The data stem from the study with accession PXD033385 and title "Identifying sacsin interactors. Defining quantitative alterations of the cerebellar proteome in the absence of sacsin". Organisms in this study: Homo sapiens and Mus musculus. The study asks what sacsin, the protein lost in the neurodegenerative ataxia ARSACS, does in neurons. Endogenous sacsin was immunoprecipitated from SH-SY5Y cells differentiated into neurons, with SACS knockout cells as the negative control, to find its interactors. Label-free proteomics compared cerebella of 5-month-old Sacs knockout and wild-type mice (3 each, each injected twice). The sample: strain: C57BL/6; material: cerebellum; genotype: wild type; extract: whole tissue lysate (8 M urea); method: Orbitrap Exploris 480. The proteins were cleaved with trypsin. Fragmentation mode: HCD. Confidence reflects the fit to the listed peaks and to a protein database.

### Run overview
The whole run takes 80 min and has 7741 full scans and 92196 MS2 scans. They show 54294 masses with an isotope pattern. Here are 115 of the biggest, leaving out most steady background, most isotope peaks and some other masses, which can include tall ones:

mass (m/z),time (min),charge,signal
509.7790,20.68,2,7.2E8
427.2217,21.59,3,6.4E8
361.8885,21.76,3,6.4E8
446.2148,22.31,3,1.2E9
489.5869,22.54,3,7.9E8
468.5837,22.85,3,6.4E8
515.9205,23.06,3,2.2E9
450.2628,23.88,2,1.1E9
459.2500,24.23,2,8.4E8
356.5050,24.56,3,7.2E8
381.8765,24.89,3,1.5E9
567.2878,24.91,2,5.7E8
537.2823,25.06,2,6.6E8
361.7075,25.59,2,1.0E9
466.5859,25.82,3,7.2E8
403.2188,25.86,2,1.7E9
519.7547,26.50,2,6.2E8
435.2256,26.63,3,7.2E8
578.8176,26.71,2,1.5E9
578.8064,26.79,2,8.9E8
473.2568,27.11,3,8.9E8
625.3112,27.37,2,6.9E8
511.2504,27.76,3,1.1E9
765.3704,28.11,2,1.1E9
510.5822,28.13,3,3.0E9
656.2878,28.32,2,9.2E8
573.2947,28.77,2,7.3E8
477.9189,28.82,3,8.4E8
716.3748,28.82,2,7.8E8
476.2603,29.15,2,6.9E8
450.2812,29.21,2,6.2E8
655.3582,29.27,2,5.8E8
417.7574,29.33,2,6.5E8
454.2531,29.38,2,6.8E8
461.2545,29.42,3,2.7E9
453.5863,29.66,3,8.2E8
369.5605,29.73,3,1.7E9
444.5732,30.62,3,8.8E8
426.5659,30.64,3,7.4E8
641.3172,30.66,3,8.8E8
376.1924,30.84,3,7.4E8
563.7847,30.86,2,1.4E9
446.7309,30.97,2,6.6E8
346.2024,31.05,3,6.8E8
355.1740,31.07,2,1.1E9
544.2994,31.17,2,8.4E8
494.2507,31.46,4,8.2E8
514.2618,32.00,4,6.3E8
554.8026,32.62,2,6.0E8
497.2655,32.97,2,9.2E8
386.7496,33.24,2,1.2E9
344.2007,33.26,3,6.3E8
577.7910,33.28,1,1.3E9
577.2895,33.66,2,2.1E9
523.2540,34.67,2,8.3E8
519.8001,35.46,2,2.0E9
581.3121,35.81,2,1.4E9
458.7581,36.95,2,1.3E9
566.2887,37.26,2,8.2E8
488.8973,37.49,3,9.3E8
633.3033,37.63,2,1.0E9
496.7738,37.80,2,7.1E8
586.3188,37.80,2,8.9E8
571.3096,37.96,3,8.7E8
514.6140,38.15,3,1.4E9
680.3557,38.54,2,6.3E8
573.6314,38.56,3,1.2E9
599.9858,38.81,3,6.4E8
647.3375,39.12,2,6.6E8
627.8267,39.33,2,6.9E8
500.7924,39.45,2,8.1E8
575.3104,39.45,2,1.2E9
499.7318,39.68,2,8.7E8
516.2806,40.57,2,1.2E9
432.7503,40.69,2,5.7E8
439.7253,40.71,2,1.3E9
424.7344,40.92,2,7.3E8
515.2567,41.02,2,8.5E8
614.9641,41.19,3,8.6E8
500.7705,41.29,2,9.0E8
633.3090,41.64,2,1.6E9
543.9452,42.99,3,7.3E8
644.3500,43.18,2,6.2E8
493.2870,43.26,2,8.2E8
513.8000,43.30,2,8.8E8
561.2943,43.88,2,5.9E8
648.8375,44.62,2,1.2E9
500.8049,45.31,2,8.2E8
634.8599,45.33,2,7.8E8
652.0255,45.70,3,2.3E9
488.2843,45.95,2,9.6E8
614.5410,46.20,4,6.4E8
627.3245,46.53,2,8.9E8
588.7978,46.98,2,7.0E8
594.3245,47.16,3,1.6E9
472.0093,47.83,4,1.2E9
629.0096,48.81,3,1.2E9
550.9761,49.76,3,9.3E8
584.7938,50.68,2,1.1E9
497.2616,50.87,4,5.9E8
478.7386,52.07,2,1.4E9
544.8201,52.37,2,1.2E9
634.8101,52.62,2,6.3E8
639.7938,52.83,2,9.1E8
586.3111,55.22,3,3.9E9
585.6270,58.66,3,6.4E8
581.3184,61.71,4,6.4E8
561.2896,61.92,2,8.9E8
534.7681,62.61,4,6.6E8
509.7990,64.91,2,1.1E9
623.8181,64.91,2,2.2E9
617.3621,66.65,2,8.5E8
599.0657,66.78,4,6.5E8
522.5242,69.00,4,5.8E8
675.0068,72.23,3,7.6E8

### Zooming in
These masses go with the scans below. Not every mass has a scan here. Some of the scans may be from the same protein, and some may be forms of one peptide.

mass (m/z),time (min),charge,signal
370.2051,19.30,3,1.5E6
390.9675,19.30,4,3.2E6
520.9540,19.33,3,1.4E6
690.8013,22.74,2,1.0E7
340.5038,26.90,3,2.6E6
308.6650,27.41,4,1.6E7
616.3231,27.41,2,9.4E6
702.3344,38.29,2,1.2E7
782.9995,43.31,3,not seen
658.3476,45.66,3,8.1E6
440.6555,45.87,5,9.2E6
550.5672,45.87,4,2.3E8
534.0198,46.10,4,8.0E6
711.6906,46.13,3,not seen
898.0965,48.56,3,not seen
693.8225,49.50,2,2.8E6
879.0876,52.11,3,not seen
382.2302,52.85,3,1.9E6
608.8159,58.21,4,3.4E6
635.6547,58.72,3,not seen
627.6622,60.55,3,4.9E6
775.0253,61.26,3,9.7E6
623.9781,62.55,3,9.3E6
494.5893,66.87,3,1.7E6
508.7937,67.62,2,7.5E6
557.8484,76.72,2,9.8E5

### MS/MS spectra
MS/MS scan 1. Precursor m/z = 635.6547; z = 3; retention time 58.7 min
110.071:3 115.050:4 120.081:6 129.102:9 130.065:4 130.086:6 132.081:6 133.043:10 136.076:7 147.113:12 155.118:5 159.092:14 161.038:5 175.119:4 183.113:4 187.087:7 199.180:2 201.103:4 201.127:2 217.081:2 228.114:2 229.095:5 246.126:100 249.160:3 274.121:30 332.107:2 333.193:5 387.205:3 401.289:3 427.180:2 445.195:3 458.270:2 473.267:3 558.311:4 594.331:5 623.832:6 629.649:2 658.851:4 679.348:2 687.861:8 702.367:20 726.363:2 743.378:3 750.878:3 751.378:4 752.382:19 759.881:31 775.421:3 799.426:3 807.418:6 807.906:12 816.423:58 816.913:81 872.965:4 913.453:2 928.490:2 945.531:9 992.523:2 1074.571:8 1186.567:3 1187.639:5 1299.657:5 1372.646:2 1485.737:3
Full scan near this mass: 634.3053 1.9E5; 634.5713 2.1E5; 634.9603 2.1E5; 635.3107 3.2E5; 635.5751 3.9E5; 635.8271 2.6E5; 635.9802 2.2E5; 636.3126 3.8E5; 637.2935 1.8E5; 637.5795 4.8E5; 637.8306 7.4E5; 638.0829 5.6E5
Proposed sequence: C(cam)ILDSELEGIRGAGTWK, firm, 99%
Source protein: 2-amino-3-ketobutyrate coenzyme A ligase, mitochondrial (Gcat, O88986)
What each peak is: y(1) (147.113), y(2) (333.193), y(7) (775.421), y(9) (945.531), y(9)++ (473.267), y(10) (1074.571), y(11)++ (594.331), y(12)++ (658.851), y(13)++ (702.367), y(14)++ (759.881), y(15)++ (816.423), y(16)++ (872.965), b(2) (274.121), b(3) (387.205), y(1)-H2O (129.102), y(1)-NH3 (130.086), y(14)-H2O++ (750.878), y(15)-H2O++ (807.418), y(15)-NH3++ (807.906), a(1) (133.043), a(2) (246.126), precursor-H2O+++ (629.649), internal SE (217.081), internal DSE (332.107), internal LDSE (445.195), imm W (159.092), y(14)-H2O++ M+1 (751.378)

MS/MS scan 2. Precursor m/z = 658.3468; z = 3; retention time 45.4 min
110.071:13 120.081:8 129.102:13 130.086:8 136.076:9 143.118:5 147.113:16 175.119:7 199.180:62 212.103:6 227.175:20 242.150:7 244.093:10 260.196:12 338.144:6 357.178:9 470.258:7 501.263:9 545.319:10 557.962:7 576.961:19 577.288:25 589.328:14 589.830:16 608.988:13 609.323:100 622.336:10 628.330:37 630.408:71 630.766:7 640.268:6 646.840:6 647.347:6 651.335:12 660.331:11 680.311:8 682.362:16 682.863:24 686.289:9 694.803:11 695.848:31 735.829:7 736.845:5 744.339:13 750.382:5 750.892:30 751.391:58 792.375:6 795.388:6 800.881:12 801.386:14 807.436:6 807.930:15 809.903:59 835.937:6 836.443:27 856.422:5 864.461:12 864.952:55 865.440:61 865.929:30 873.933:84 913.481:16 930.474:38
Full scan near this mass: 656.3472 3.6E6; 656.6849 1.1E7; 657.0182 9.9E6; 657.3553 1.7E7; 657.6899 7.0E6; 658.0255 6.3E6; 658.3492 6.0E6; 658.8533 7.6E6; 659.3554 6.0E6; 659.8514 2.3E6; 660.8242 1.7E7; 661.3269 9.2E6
Proposed sequence: ILQDIASGRHSFC(cam)EVLK, firm, 99%
Source protein: NADH-ubiquinone oxidoreductase 75 kDa subunit, mitochondrial (Ndufs1, Q91VD9)
What each peak is: y(1) (147.113), y(2) (260.196), y(11)++ (660.331), y(12)++ (695.848), y(14)++ (809.903), y(15)++ (873.933), y(16)++ (930.474), b(2) (227.175), b(4) (470.258), y(1)-H2O (129.102), y(1)-NH3 (130.086), y(14)-NH3++ (801.386), a(2) (199.180), internal LQD (357.178), imm H (110.071), imm F (120.081)

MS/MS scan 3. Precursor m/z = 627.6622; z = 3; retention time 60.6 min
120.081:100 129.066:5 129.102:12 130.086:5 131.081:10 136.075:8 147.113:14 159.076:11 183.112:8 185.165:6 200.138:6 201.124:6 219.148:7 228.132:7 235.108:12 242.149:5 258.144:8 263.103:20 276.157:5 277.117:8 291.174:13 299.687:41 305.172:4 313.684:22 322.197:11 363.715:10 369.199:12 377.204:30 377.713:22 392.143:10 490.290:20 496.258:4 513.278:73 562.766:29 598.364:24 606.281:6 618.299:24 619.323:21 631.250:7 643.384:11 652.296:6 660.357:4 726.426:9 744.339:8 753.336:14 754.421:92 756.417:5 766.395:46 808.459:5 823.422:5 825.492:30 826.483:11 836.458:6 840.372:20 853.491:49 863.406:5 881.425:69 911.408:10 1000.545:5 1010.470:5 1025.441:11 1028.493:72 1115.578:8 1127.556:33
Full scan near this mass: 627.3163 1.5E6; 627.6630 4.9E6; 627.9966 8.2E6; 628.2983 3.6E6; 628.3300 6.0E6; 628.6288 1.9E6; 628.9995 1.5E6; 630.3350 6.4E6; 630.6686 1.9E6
Proposed sequence: IRENIQVFDFELTEK, firm, 99%
Source protein: 1,5-anhydro-D-fructose reductase (Akr1e2, Q9DCT1)
What each peak is: y(1) (147.113), y(2) (276.157), y(3) (377.204), y(4) (490.290), y(5) (619.323), y(6) (766.395), y(7) (881.425), y(8) (1028.493), y(9) (1127.556), b(4) (513.278), b(5)++ (313.684), b(6) (754.421), b(6)++ (377.713), b(7) (853.491), b(8) (1000.545), b(9) (1115.578), y(1)-H2O (129.102), y(1)-NH3 (130.086), y(2)-H2O (258.144), y(7)-H2O (863.406), y(8)-H2O (1010.470), b(4)-NH3 (496.258), b(5)-NH3++ (305.172), b(6)-NH3++ (369.199), b(7)-NH3 (836.458), a(6) (726.426), a(7) (825.492), internal NI-CO (200.138), internal NI (228.132), internal FD-CO (235.108), internal IQ (242.149), internal FD (263.103), internal FE (277.117), internal DFE (392.143), imm F (120.081)
Probably mixed in: SAEDLDLLNASFQDESK, 3+, precursor 627.96. Ions: b(2) (159.076), b(7) (744.339), y(6) (753.336), y(7) (840.372), y(8) (911.408)

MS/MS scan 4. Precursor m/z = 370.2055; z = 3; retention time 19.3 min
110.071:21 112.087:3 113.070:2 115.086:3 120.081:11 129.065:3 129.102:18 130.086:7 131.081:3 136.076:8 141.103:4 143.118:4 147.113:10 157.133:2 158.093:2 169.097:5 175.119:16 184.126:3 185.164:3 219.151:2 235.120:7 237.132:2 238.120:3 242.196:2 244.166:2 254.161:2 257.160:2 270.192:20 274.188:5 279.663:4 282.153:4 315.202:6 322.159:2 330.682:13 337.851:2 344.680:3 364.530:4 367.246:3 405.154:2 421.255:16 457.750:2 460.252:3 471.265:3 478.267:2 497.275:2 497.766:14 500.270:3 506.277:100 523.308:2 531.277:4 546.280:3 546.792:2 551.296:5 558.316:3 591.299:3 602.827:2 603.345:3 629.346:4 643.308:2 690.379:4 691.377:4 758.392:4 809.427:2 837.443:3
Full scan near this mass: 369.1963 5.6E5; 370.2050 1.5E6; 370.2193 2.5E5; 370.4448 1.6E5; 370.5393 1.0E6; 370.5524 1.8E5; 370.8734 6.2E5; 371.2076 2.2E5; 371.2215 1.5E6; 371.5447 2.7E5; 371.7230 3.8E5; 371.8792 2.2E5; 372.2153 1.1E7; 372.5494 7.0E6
Proposed sequence: PPREAHFVR, firm, 99%
Source protein: Large ribosomal subunit protein eL21 (Rpl21, O09167)
What each peak is: y(1) (175.119), y(2) (274.188), y(3) (421.255), y(4) (558.316), y(4)++ (279.663), y(5) (629.346), y(6) (758.392), y(7)++ (457.750), y(8)++ (506.277), y(8)+++ (337.851), b(5) (551.296), b(6)++ (344.680), y(1)-NH3 (158.093), y(2)-NH3 (257.160), y(8)-H2O++ (497.275), y(8)-NH3++ (497.766), precursor-NH3+++ (364.530), internal PR (254.161), internal PREAH (591.299), imm H (110.071), imm R-NH3 (112.087), imm F (120.081)

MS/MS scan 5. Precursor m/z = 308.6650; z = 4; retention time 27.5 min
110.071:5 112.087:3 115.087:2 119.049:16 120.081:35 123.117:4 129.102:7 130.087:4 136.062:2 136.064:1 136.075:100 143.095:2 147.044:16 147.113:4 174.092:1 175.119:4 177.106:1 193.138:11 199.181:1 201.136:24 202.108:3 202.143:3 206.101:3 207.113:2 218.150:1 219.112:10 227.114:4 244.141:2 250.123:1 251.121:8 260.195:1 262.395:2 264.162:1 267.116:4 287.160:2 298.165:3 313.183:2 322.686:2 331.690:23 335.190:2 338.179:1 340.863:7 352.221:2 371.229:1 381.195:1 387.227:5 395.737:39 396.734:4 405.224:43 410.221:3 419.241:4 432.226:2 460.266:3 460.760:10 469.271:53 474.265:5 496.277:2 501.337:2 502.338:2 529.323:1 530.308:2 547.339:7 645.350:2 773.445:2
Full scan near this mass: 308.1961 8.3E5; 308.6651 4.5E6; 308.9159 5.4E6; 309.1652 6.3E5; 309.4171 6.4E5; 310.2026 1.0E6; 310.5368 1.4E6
Proposed sequence: YMFSRPFRK, firm, 99%
Source protein: Large ribosomal subunit protein eL21 (Rpl21, O09167)
What each peak is: y(1) (147.113), y(4) (547.339), y(5)++ (352.221), y(6)++ (395.737), y(6)+++ (264.162), y(7)++ (469.271), y(7)+++ (313.183), y(1)-H2O (129.102), y(1)-NH3 (130.087), y(4)-H2O (529.323), y(4)-NH3 (530.308), y(6)-NH3 (773.445), y(6)-NH3++ (387.227), y(7)-H2O++ (460.266), y(7)-NH3++ (460.760), a(2) (267.116), internal SR (244.141), imm R-NH3 (112.087), imm F (120.081), imm Y (136.075)

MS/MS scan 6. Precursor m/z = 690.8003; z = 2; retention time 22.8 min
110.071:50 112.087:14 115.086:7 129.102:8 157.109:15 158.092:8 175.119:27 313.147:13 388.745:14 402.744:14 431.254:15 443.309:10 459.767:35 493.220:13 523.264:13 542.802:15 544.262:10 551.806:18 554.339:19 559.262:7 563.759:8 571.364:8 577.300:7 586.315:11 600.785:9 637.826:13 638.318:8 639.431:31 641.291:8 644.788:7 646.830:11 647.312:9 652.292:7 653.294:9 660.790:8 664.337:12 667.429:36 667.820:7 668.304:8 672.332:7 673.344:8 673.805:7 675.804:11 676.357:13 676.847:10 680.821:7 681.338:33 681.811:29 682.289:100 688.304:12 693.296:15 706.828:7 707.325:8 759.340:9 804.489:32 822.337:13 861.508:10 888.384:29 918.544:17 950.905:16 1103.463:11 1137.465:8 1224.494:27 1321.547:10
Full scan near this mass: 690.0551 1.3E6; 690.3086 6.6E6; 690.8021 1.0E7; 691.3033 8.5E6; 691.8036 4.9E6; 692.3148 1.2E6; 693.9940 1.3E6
Proposed sequence: RSWEEAESQCR, firm, 99%
Source protein: Brevican core protein (Bcan, Q61361)
What each peak is: y(1) (175.119), y(4) (493.220), y(6) (693.296), y(7) (822.337), y(9) (1137.465), y(10) (1224.494), b(4) (559.262), b(5) (688.304), b(6) (759.340), b(7) (888.384), y(1)-H2O (157.109), y(1)-NH3 (158.092), precursor-NH3++ (682.289), imm R-NH3 (112.087)

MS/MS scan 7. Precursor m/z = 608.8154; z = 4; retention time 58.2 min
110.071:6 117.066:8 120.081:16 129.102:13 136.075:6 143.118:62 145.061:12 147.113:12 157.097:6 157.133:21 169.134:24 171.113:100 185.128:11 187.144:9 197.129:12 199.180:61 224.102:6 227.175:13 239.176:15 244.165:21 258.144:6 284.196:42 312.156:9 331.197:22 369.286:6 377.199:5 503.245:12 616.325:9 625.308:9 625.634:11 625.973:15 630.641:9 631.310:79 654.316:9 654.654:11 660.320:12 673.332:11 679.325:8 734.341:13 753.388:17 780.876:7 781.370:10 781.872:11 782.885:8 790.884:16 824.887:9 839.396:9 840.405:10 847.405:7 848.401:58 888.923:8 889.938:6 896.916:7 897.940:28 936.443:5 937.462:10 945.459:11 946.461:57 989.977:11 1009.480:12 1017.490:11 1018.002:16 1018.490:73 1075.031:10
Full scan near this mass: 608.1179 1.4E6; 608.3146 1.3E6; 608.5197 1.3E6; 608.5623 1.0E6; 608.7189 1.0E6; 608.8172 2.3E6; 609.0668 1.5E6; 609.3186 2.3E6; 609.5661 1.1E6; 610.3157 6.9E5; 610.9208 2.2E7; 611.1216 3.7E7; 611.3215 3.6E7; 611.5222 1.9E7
Proposed sequence: unassigned

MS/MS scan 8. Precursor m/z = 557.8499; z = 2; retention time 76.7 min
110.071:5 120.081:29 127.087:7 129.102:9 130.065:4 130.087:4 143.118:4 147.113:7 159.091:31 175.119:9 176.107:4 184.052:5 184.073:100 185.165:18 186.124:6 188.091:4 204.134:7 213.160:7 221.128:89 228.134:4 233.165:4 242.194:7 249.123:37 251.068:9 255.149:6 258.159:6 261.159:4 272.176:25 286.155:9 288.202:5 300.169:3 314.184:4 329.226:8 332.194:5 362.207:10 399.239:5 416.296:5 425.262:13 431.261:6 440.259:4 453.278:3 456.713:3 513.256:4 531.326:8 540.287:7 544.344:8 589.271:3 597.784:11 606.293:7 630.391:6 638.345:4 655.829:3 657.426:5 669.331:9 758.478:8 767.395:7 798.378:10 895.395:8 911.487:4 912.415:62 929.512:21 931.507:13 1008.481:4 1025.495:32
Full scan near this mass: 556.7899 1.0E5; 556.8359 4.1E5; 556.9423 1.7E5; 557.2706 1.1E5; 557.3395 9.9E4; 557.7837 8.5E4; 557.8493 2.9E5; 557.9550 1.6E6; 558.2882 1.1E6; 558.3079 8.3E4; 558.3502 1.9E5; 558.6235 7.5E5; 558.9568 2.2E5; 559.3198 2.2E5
Proposed sequence: unknown
Some peaks fit a peptide that may have been co-isolated: TFLVWINEEDHLR, 3+, precursor 557.95. Ions: y(1) (175.119), b(2) (249.123), y(2) (288.202), b(3) (362.207), y(3) (425.262), y(4) (540.287), y(5) (669.331), y(6) (798.378), y(7) (912.415), y(8) (1025.495)

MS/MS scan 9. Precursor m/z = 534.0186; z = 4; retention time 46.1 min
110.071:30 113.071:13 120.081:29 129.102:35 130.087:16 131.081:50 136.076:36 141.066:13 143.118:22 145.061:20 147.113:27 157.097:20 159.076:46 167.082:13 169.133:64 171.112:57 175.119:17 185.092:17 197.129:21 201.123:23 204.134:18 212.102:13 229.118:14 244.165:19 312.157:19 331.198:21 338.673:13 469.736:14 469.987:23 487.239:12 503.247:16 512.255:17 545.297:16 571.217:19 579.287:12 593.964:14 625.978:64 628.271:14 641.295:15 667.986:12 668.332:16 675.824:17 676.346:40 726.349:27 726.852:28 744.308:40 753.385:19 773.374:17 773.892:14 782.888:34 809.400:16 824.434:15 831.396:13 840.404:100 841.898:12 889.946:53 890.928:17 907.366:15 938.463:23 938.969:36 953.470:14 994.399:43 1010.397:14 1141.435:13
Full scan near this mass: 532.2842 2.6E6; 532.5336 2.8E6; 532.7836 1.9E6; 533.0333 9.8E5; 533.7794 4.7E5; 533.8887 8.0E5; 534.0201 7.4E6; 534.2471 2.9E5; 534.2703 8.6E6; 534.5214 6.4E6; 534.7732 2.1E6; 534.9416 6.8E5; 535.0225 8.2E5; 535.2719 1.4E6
Proposed sequence: IGSPVDLTYRYDHLGDSPK, firm, 99%
Source protein: NADH-ubiquinone oxidoreductase 75 kDa subunit, mitochondrial (Ndufs1, Q91VD9)
What each peak is: y(1) (147.113), y(2) (244.165), y(3) (331.198), y(5) (503.247), y(7) (753.385), y(11)++ (675.824), y(12)++ (726.349), y(13)++ (782.888), y(14)++ (840.404), y(15)++ (889.946), y(16)++ (938.463), y(16)+++ (625.978), y(16)++++ (469.736), b(2) (171.112), y(1)-H2O (129.102), y(1)-NH3 (130.087), y(3)-H2O++ (157.097), y(13)-H2O++ (773.892), y(14)-H2O++ (831.396), a(2) (143.118), internal GS (145.061), internal SP-H2O (167.082), internal PV-CO (169.133), internal SP (185.092), internal PV (197.129), internal DL-CO (201.123), internal DL (229.118), internal PVD (312.157), imm H (110.071), imm Y (136.076), y(16)++++ M+1 (469.987), y(12)++ M+1 (726.852), y(16)++ M+1 (938.969)

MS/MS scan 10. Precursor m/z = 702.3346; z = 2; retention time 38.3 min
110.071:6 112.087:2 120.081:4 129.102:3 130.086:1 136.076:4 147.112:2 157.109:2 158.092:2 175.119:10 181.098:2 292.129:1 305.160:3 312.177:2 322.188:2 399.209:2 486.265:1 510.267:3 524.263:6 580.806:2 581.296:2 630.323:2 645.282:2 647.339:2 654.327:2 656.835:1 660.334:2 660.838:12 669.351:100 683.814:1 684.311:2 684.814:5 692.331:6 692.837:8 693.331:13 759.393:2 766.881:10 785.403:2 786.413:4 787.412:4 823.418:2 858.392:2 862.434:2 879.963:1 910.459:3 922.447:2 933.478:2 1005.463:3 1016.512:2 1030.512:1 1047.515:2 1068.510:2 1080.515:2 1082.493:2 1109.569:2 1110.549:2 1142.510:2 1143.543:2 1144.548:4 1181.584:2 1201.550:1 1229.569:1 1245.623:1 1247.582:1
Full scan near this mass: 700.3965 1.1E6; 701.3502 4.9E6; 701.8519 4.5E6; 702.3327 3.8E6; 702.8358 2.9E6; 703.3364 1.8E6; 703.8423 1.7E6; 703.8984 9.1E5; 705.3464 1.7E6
Proposed sequence: QNRFNVYC(cam)FR, firm, 99%
Source protein: Brevican core protein (Bcan, Q61361)
What each peak is: y(1) (175.119), y(2) (322.188), y(4) (645.282), y(6) (858.392), y(7) (1005.463), y(8)++ (581.296), b(3) (399.209), b(5) (660.334), b(6) (759.393), b(7) (922.447), b(8) (1082.493), b(9) (1229.569), y(1)-H2O (157.109), y(1)-NH3 (158.092), y(2)-NH3 (305.160), y(8)-NH3 (1144.548), precursor-H2O++ (693.331), imm R-NH3 (112.087), imm F (120.081), imm Y (136.076)

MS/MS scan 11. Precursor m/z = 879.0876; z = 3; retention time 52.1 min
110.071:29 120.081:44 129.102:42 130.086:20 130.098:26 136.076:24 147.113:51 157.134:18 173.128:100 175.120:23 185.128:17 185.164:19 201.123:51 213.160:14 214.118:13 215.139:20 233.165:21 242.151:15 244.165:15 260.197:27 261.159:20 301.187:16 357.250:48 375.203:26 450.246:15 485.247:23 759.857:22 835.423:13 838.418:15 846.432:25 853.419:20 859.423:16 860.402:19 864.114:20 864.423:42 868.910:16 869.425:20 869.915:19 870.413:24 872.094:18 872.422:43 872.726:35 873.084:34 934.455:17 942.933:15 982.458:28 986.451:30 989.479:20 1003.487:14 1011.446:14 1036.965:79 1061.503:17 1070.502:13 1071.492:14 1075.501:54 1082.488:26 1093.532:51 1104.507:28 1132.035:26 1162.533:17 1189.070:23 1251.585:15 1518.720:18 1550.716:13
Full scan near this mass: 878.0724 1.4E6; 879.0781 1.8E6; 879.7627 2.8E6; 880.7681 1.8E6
Proposed sequence: ALGAHLTSICTPEEQDFVNDRYR, good, 90%
Source protein: Brevican core protein (Bcan, Q61361)
What each peak is: y(1) (175.120), y(7)++ (485.247), y(15)++ (942.933), y(16)++ (986.451), y(17)++ (1036.965), b(2) (185.128), b(3) (242.151), b(5) (450.246), b(20)++ (1071.492), a(2) (157.134), precursor-H2O+++ (873.084), imm H (110.071), imm F (120.081), imm Y (136.076)

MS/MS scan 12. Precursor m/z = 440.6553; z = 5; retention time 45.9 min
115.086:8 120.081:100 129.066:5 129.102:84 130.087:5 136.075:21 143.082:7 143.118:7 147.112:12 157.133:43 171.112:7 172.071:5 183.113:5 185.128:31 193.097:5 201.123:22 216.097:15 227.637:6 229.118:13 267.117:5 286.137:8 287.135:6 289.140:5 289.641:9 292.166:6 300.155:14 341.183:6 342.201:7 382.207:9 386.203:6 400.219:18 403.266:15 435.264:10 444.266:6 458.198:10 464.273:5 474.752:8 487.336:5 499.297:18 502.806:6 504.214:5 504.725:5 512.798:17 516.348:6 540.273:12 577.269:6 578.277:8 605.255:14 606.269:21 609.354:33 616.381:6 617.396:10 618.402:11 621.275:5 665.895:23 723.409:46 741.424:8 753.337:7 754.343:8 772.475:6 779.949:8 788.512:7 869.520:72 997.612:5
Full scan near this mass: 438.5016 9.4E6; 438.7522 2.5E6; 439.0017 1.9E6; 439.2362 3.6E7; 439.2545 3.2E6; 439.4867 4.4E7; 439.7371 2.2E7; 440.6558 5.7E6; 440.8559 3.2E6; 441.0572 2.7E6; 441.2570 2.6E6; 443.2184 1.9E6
Proposed sequence: IASQVAALDLGYKPGVEAIRK, firm, 99%
Source protein: NADH-ubiquinone oxidoreductase 75 kDa subunit, mitochondrial (Ndufs1, Q91VD9)
What each peak is: y(1) (147.112), y(4) (487.336), y(5) (616.381), y(7) (772.475), y(8) (869.520), y(8)++ (435.264), y(9) (997.612), y(11)++ (609.354), y(12)++ (665.895), y(12)+++ (444.266), y(13)++ (723.409), y(14)++ (779.949), b(2) (185.128), b(4) (400.219), y(1)-H2O (129.102), y(1)-NH3 (130.087), b(4)-H2O (382.207), a(2) (157.133), internal AA-CO (115.086), internal AA (143.082), internal VA-CO (143.118), internal VA (171.112), internal LD-CO (201.123), internal SQ (216.097), internal LD (229.118), internal DLG (286.137), internal ASQ (287.135), internal YK (292.166), internal ALD (300.155), internal LDL (342.201), internal ASQV (386.203), imm Y (136.075)
Probably mixed in: DREGFFTNGLTLGAKK, 4+, precursor 439.24. Ions: y(4) (403.266), b(4) (458.198), y(5) (516.348), y(6) (617.396)

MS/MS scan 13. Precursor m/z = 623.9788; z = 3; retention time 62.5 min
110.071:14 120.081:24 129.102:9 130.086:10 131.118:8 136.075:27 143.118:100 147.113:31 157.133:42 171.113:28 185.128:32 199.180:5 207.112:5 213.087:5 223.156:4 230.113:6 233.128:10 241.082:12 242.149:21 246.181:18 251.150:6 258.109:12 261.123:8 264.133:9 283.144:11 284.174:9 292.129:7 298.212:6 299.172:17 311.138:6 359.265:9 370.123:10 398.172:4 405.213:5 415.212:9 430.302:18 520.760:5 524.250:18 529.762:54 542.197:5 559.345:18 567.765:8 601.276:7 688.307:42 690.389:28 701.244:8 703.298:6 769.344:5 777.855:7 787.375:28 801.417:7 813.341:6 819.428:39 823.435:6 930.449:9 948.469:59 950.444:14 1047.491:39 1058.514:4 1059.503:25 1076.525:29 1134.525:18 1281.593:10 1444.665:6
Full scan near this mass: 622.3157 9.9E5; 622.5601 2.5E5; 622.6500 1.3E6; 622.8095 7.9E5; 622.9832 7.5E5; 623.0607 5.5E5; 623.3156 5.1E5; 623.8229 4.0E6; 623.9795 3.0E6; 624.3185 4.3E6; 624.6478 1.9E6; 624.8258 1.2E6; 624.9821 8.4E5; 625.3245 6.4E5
Proposed sequence: ALIQYFSPYVSADMHK, firm, 99%
Source protein: COP9 signalosome complex subunit 1 (Gps1, Q99LD4)
What each peak is: y(1) (147.113), y(2) (284.174), y(3) (415.212), y(5) (601.276), y(6) (688.307), y(7) (787.375), y(8) (950.444), y(9) (1047.491), y(9)++ (524.250), y(10) (1134.525), y(10)++ (567.765), y(11) (1281.593), y(12) (1444.665), b(2) (185.128), b(3) (298.212), b(7) (823.435), y(1)-H2O (129.102), y(1)-NH3 (130.086), y(13)-H2O++ (777.855), a(2) (157.133), internal YFS (398.172), internal IQY (405.213), imm H (110.071), imm F (120.081), imm Y (136.075)

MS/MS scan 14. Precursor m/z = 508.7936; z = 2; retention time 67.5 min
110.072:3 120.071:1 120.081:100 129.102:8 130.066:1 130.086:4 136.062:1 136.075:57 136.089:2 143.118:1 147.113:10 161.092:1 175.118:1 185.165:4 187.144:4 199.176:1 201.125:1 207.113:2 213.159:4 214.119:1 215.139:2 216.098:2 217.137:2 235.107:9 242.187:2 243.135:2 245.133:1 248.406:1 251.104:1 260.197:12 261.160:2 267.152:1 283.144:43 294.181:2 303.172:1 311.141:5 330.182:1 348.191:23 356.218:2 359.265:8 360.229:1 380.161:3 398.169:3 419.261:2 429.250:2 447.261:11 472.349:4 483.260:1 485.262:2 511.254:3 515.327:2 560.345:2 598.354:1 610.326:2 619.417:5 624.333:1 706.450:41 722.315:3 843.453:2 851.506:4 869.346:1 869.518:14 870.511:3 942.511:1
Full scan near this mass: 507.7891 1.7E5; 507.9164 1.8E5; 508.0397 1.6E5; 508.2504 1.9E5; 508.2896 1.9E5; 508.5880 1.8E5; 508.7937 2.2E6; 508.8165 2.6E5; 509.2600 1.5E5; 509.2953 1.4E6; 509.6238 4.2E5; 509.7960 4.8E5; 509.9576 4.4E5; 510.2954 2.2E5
Proposed sequence: FYSFLVLK, firm, 99%
Source protein: Double-strand-break repair protein rad21 homolog (Rad21, Q61550) (or a close relative)
What each peak is: y(1) (147.113), y(2) (260.197), y(3) (359.265), y(4) (472.349), y(5) (619.417), y(6) (706.450), y(7) (869.518), b(2) (311.141), b(3) (398.169), y(1)-H2O (129.102), y(1)-NH3 (130.086), y(2)-H2O (242.187), y(7)-H2O (851.506), b(3)-H2O (380.161), a(2) (283.144), internal LV-CO (185.165), internal SF-CO (207.113), internal LV (213.159), internal SF (235.107), internal YS (251.104), internal FL (261.160), internal SFL-H2O (330.182), internal SFL (348.191), internal FLV (360.229), internal SFLV (447.261), internal YSFL (511.254), imm F (120.081), imm Y (136.075)

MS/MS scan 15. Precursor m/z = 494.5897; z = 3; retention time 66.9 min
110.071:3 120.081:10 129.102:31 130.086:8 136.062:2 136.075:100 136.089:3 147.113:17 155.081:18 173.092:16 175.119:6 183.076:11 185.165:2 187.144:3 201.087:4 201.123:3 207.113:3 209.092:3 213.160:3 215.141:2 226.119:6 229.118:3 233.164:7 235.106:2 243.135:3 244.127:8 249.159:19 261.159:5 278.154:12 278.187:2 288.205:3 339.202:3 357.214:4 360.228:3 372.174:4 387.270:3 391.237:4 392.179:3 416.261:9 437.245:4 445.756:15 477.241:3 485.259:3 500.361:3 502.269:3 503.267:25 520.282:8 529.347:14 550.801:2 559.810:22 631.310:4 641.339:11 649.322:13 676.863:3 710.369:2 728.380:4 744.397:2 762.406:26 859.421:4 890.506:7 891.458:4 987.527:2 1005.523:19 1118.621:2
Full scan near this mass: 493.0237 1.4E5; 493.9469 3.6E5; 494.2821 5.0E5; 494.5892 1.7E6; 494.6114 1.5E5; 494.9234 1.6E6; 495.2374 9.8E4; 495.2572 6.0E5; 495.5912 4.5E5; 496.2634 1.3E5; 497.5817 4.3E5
Proposed sequence: unidentified

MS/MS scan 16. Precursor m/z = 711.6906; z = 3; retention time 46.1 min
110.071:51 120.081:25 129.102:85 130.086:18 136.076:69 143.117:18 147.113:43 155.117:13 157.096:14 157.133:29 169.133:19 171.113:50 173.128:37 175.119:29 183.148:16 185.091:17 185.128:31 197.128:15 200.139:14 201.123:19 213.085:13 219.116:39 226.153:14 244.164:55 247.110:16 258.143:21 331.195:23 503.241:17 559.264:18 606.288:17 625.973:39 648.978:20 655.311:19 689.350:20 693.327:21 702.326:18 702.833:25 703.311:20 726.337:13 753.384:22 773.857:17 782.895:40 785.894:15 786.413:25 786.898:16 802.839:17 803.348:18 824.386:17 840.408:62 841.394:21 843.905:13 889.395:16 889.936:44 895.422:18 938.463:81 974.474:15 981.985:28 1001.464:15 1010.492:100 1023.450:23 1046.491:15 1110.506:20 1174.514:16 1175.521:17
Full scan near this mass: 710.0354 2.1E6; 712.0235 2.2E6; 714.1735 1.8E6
Same neutral mass as scan 9, at another charge and at about the same time. Recurring here: that scan's y(5), y(7), y(12)++, y(13)++, y(14)++, y(15)++, y(16)++ and y(16)+++.
Proposed sequence: IGSPVDLTYRYDHLGDSPK, firm, 99%
Source protein: NADH-ubiquinone oxidoreductase 75 kDa subunit, mitochondrial (Ndufs1, Q91VD9)
What each peak is: y(1) (147.113), y(2) (244.164), y(3) (331.195), y(5) (503.241), y(7) (753.384), y(12)++ (726.337), y(13)++ (782.895), y(14)++ (840.408), y(15)++ (889.936), y(16)++ (938.463), y(16)+++ (625.973), y(17)++ (981.985), y(18)++ (1010.492), b(2) (171.113), b(3) (258.143), y(1)-H2O (129.102), y(1)-NH3 (130.086), y(2)-H2O (226.153), y(3)-H2O++ (157.096), a(2) (143.117), internal PV-CO (169.133), internal SP (185.091), internal PV (197.128), internal PVDLTY (689.350), imm H (110.071), imm Y (136.076)

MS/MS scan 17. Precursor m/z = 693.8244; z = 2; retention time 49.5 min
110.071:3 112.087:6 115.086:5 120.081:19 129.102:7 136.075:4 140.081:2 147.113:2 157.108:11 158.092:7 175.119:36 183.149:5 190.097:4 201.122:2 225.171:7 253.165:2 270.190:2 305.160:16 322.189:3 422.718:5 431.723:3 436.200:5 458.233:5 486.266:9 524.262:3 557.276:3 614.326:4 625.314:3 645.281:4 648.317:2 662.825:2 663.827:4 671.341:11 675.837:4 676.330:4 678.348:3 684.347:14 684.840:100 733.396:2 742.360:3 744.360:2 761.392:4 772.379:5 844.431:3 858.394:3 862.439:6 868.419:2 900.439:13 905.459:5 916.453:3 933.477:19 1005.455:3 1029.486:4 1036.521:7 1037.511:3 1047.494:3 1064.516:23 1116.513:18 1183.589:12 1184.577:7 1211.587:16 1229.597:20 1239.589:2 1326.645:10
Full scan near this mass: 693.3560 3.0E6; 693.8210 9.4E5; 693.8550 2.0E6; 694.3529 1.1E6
Against scan 10, this peptide measures about 17.02 Da lighter. Recurring here: scan 10's y(1), y(2), y(4), y(6) and y(7). Moved by the same mass: that scan's b(6) to 742.360.
Proposed sequence: (pyro)-QNRFNVYC(cam)FR, firm, 99%
Source protein: Brevican core protein (Bcan, Q61361)
What each peak is: y(1) (175.119), y(2) (322.189), y(4) (645.281), y(5) (744.360), y(6) (858.394), y(7) (1005.455), b(6) (742.360), y(1)-H2O (157.108), y(1)-NH3 (158.092), y(2)-NH3 (305.160), imm R-NH3 (112.087), imm F (120.081), imm Y (136.075)
Probably mixed in: RISEQFTAMFR, 2+, precursor 693.35. Ions: b(2) (270.190), b(4) (486.266), y(4) (524.262), b(5) (614.326), y(5) (625.314), b(6) (761.392), y(6) (772.379), b(7) (862.439), y(7) (900.439), b(8) (933.477), y(8) (1029.486), b(9) (1064.516), y(9) (1116.513), b(10) (1211.587), y(10) (1229.597)

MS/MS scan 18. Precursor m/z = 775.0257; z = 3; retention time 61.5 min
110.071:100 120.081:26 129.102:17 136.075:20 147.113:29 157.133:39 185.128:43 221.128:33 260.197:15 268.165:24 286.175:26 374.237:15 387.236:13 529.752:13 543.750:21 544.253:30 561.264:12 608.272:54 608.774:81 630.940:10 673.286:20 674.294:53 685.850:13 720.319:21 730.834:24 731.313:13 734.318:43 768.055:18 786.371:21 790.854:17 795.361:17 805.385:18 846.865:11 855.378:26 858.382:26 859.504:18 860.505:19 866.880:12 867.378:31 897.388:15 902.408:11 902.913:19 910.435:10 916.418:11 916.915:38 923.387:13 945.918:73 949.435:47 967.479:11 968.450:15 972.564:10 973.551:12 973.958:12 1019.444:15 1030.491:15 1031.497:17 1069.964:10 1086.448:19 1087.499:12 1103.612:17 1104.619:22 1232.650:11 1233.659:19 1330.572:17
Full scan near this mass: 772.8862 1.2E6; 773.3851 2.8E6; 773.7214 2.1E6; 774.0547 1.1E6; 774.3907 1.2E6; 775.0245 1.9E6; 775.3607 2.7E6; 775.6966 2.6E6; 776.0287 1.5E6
Proposed sequence: LATFPTTENHQDYPFHIEY, good, 90%
Source protein: 1,5-anhydro-D-fructose reductase (Akr1e2, Q9DCT1)
What each peak is: y(4) (561.264), y(6) (805.385), y(7) (968.450), y(13)++ (846.865), y(14)++ (897.388), y(15)++ (945.918), y(16)++ (1019.444), y(17)++ (1069.964), b(2) (185.128), b(3) (286.175), y(10)-H2O (1330.572), b(3)-H2O (268.165), a(2) (157.133), imm H (110.071), imm F (120.081), imm Y (136.075)

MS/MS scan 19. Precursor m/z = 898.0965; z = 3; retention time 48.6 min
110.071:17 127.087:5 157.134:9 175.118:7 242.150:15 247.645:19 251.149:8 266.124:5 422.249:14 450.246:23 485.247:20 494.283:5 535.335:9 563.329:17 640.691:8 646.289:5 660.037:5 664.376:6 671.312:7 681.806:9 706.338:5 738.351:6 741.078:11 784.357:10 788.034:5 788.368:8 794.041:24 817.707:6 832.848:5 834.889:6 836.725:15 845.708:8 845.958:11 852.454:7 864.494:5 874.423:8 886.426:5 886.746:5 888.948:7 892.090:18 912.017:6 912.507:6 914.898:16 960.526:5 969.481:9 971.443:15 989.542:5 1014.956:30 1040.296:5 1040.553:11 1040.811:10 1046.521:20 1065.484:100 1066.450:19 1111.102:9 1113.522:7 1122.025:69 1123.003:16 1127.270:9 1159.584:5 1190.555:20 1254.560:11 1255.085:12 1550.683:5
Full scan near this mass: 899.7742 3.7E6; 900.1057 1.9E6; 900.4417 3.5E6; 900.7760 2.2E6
Compared with scan 11, this peptide measures about 57.03 Da heavier. Recurring here: scan 11's b(3), b(5), y(1) and y(7)++. Moved by the same mass, divided by the ion's charge: that scan's y(15)++ to 971.443, y(16)++ to 1014.956, y(17)++ to 1065.484.
Proposed sequence: ALGAHLTSIC(cam)TPEEQDFVNDRYR, firm, 99%
Source protein: Brevican core protein (Bcan, Q61361)
What each peak is: y(1) (175.118), y(3) (494.283), y(3)++ (247.645), y(7) (969.481), y(7)++ (485.247), y(10)++ (671.312), y(12)++ (784.357), y(13)++ (834.889), y(14)++ (914.898), y(15)++ (971.443), y(16)++ (1014.956), y(17)++ (1065.484), y(18)++ (1122.025), y(19)++ (1190.555), y(21)+++ (836.725), y(22)+++ (874.423), b(3) (242.150), b(5) (450.246), b(6) (563.329), b(7) (664.376), b(9) (864.494), y(12)-NH3 (1550.683), a(2) (157.134), a(5) (422.249), a(6) (535.335), precursor-H2O+++ (892.090), internal HL (251.149), internal GAH (266.124), imm H (110.071)

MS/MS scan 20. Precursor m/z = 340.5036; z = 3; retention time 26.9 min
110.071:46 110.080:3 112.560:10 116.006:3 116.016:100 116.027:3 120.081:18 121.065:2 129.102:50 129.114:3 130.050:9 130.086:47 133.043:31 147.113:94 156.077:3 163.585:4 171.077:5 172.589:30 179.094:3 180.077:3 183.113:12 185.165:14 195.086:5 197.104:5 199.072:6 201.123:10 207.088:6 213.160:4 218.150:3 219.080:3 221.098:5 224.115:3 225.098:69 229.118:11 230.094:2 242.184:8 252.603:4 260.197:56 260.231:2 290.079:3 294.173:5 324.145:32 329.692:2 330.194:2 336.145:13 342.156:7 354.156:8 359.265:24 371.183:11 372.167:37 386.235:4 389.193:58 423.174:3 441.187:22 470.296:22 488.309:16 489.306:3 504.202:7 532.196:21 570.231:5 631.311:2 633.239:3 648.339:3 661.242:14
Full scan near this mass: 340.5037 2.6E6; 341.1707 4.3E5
Proposed sequence: HSFC(cam)EVLK, firm, 99%
Source protein: NADH-ubiquinone oxidoreductase 75 kDa subunit, mitochondrial (Ndufs1, Q91VD9)
What each peak is: y(1) (147.113), y(2) (260.197), y(3) (359.265), y(4) (488.309), y(5) (648.339), b(2) (225.098), b(3) (372.167), b(4) (532.196), b(5) (661.242), y(1)-H2O (129.102), y(1)-NH3 (130.086), y(2)-H2O (242.184), y(4)-H2O (470.296), y(5)-NH3 (631.311), b(2)-H2O (207.088), b(3)-H2O (354.156), a(2) (197.104), a(4) (504.202), internal VL-CO (185.165), internal EV-CO (201.123), internal VL (213.160), internal EV (229.118), internal C(cam)E (290.079), imm H (110.071), imm F (120.081), imm C(cam) (133.043)

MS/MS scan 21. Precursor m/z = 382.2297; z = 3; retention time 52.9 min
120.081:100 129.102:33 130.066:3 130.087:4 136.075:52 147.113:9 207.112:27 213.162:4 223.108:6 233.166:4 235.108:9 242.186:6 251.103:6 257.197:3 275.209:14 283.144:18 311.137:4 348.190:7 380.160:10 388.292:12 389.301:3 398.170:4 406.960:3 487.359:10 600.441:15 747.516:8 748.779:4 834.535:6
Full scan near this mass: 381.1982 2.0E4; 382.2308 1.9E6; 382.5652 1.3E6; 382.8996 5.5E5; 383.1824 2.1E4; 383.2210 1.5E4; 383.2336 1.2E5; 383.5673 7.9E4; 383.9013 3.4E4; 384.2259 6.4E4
Compared with scan 14, this peptide measures about 128.09 Da heavier. The peaks in common include that scan's b(2), b(3) and y(1). Shifted by that mass: scan 14's y(2) to 388.292 (y(3) here), y(3) to 487.359 (y(4) here), y(4) to 600.441 (y(5) here), y(5) to 747.516 (y(6) here), y(6) to 834.535 (y(7) here).
Proposed sequence: FYSFLVLKK, firm, 99%
Source protein: Double-strand-break repair protein rad21 homolog (Rad21, Q61550) (or a close relative)
What each peak is: y(1) (147.113), y(2) (275.209), y(3) (388.292), y(4) (487.359), y(5) (600.441), y(6) (747.516), y(7) (834.535), b(2) (311.137), b(3) (398.170), y(1)-H2O (129.102), y(1)-NH3 (130.087), y(2)-H2O (257.197), b(3)-H2O (380.160), a(2) (283.144), internal SF-CO (207.112), internal YS-CO (223.108), internal SF (235.108), internal LK (242.186), internal YS (251.103), internal SFL (348.190), imm F (120.081), imm Y (136.075)

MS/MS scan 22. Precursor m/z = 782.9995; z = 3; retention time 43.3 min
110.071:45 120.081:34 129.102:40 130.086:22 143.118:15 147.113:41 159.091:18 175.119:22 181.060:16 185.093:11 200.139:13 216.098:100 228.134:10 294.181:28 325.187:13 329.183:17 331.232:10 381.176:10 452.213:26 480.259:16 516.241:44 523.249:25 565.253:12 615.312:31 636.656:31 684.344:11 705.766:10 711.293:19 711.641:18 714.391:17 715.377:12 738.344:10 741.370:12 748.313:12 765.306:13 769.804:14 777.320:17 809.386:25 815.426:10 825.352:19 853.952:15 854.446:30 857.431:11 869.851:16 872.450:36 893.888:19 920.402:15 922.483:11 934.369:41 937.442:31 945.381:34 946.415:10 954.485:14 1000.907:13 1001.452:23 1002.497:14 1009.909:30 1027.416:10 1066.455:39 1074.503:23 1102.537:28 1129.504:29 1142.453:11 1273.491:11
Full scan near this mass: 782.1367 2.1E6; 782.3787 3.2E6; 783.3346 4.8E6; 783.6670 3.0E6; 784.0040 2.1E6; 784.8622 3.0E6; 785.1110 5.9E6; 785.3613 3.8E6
Proposed sequence: SQLESHSDQNM(ox)HQAEEWFK, good, 90%
Source protein: Neurofilament medium polypeptide (NEFM, P07197, Homo sapiens)
What each peak is: y(1) (147.113), y(2) (294.181), y(3) (480.259), y(5) (738.344), y(6) (809.386), y(7) (937.442), y(8) (1074.503), y(15)++ (945.381), y(16)++ (1009.909), y(17)++ (1066.455), b(2) (216.098), b(3) (329.183), b(11) (1273.491), b(13)++ (769.804), b(15)++ (869.851), b(16)++ (934.369), b(17)++ (1027.416), y(1)-H2O (129.102), y(1)-NH3 (130.086), y(7)-NH3 (920.402), y(16)-H2O++ (1000.907), precursor-NH3+++ (777.320), imm H (110.071), imm F (120.081), imm W (159.091)

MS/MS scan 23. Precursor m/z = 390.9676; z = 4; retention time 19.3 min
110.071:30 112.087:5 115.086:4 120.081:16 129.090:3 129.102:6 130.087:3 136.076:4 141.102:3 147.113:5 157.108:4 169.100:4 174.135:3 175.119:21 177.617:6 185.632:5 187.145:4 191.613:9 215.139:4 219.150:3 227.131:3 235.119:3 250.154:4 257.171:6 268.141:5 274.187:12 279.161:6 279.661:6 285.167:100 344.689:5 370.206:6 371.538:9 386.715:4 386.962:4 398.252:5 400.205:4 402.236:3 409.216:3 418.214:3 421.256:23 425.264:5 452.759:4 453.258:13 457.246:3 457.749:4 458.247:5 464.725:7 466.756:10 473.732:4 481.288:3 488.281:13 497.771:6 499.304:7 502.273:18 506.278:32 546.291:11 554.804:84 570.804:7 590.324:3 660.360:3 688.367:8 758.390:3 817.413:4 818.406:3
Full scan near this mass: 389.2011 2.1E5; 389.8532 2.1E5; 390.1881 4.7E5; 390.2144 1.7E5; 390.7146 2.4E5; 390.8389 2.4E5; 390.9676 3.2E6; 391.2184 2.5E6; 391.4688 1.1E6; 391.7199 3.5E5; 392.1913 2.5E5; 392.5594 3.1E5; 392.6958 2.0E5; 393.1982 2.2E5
Against scan 4, the neutral mass is about 452.25 Da heavier. The two peak together, so the shorter may have broken off the longer in the ion source. The peaks in common include that scan's y(1), y(2), y(3), y(4)++, y(6), y(7)++ and y(8)++. Shifted by that mass, divided by the ion's charge: that scan's b(6)++ to 570.804 (b(10)++ here).
Proposed sequence: RQPAPPREAHFVR, firm, 99%
Source protein: Large ribosomal subunit protein eL21 (Rpl21, O09167)
What each peak is: y(1) (175.119), y(2) (274.187), y(3) (421.256), y(4)++ (279.661), y(6) (758.390), y(7)++ (457.749), y(8)++ (506.278), y(9)++ (554.804), y(9)+++ (370.206), y(10)++ (590.324), b(2) (285.167), b(3)++ (191.613), b(4) (453.258), b(4)++ (227.131), b(7)++ (402.236), b(8)++ (466.756), b(9)++ (502.273), b(10)++ (570.804), y(1)-H2O (157.108), y(8)-NH3++ (497.771), y(9)-NH3++ (546.291), b(2)-NH3 (268.141), b(8)-NH3++ (458.247), a(2) (257.171), a(4) (425.264), precursor-NH3++++ (386.715), imm H (110.071), imm R-NH3 (112.087), imm F (120.081), precursor-NH3++++ M+1 (386.962)

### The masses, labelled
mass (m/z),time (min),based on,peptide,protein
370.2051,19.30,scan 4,PPREAHFVR,Rpl21
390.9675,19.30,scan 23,RQPAPPREAHFVR,Rpl21
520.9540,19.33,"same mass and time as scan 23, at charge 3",RQPAPPREAHFVR,Rpl21
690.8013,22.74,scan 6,RSWEEAESQCR,Bcan
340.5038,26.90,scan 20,HSFC(cam)EVLK,Ndufs1
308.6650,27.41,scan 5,YMFSRPFRK,Rpl21
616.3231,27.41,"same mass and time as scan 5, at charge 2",YMFSRPFRK,Rpl21
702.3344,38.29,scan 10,QNRFNVYC(cam)FR,Bcan
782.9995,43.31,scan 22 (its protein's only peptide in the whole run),SQLESHSDQNM(ox)HQAEEWFK,NEFM (rests on one peptide)
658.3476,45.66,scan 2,ILQDIASGRHSFC(cam)EVLK,Ndufs1
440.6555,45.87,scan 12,IASQVAALDLGYKPGVEAIRK,Ndufs1
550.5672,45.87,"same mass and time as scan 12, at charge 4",IASQVAALDLGYKPGVEAIRK,Ndufs1
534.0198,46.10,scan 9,IGSPVDLTYRYDHLGDSPK,Ndufs1
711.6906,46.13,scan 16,IGSPVDLTYRYDHLGDSPK,Ndufs1
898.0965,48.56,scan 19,ALGAHLTSIC(cam)TPEEQDFVNDRYR,Bcan
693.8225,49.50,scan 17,(pyro)-QNRFNVYC(cam)FR,Bcan
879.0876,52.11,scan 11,ALGAHLTSICTPEEQDFVNDRYR,Bcan
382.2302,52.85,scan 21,FYSFLVLKK,Rad21 (or a close relative)
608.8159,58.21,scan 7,unknown,-
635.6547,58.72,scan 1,C(cam)ILDSELEGIRGAGTWK,Gcat
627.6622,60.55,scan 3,IRENIQVFDFELTEK,Akr1e2
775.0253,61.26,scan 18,LATFPTTENHQDYPFHIEY,Akr1e2
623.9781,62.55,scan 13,ALIQYFSPYVSADMHK,Gps1
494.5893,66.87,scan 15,unknown,-
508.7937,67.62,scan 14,FYSFLVLK,Rad21 (or a close relative)
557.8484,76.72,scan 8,unknown,-

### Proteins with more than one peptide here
- Scans 2, 9, 12, 16 and 20: 4 peptides of NADH-ubiquinone oxidoreductase 75 kDa subunit, mitochondrial (Ndufs1, Q91VD9). These scans cover residues 432-467 and 519-539 of its 727 residues.
- Scans 3 and 18: 2 peptides of 1,5-anhydro-D-fructose reductase (Akr1e2, Q9DCT1). These scans cover residues 255-269 and 283-301 of its 301 residues.
- Scans 4, 5 and 23: 3 peptides of Large ribosomal subunit protein eL21 (Rpl21, O09167). These scans cover residues 13-21 and 130-142 of its 160 residues.
- Scans 6, 10, 11, 17 and 19: 3 peptides of Brevican core protein (Bcan, Q61361). These scans cover residues 344-353 and 683-716 of its 883 residues.
- Scans 14 and 21: 2 peptides of Double-strand-break repair protein rad21 homolog (Rad21, Q61550). These scans cover residues 601-609 of its 635 residues. Each could also come from a close relative.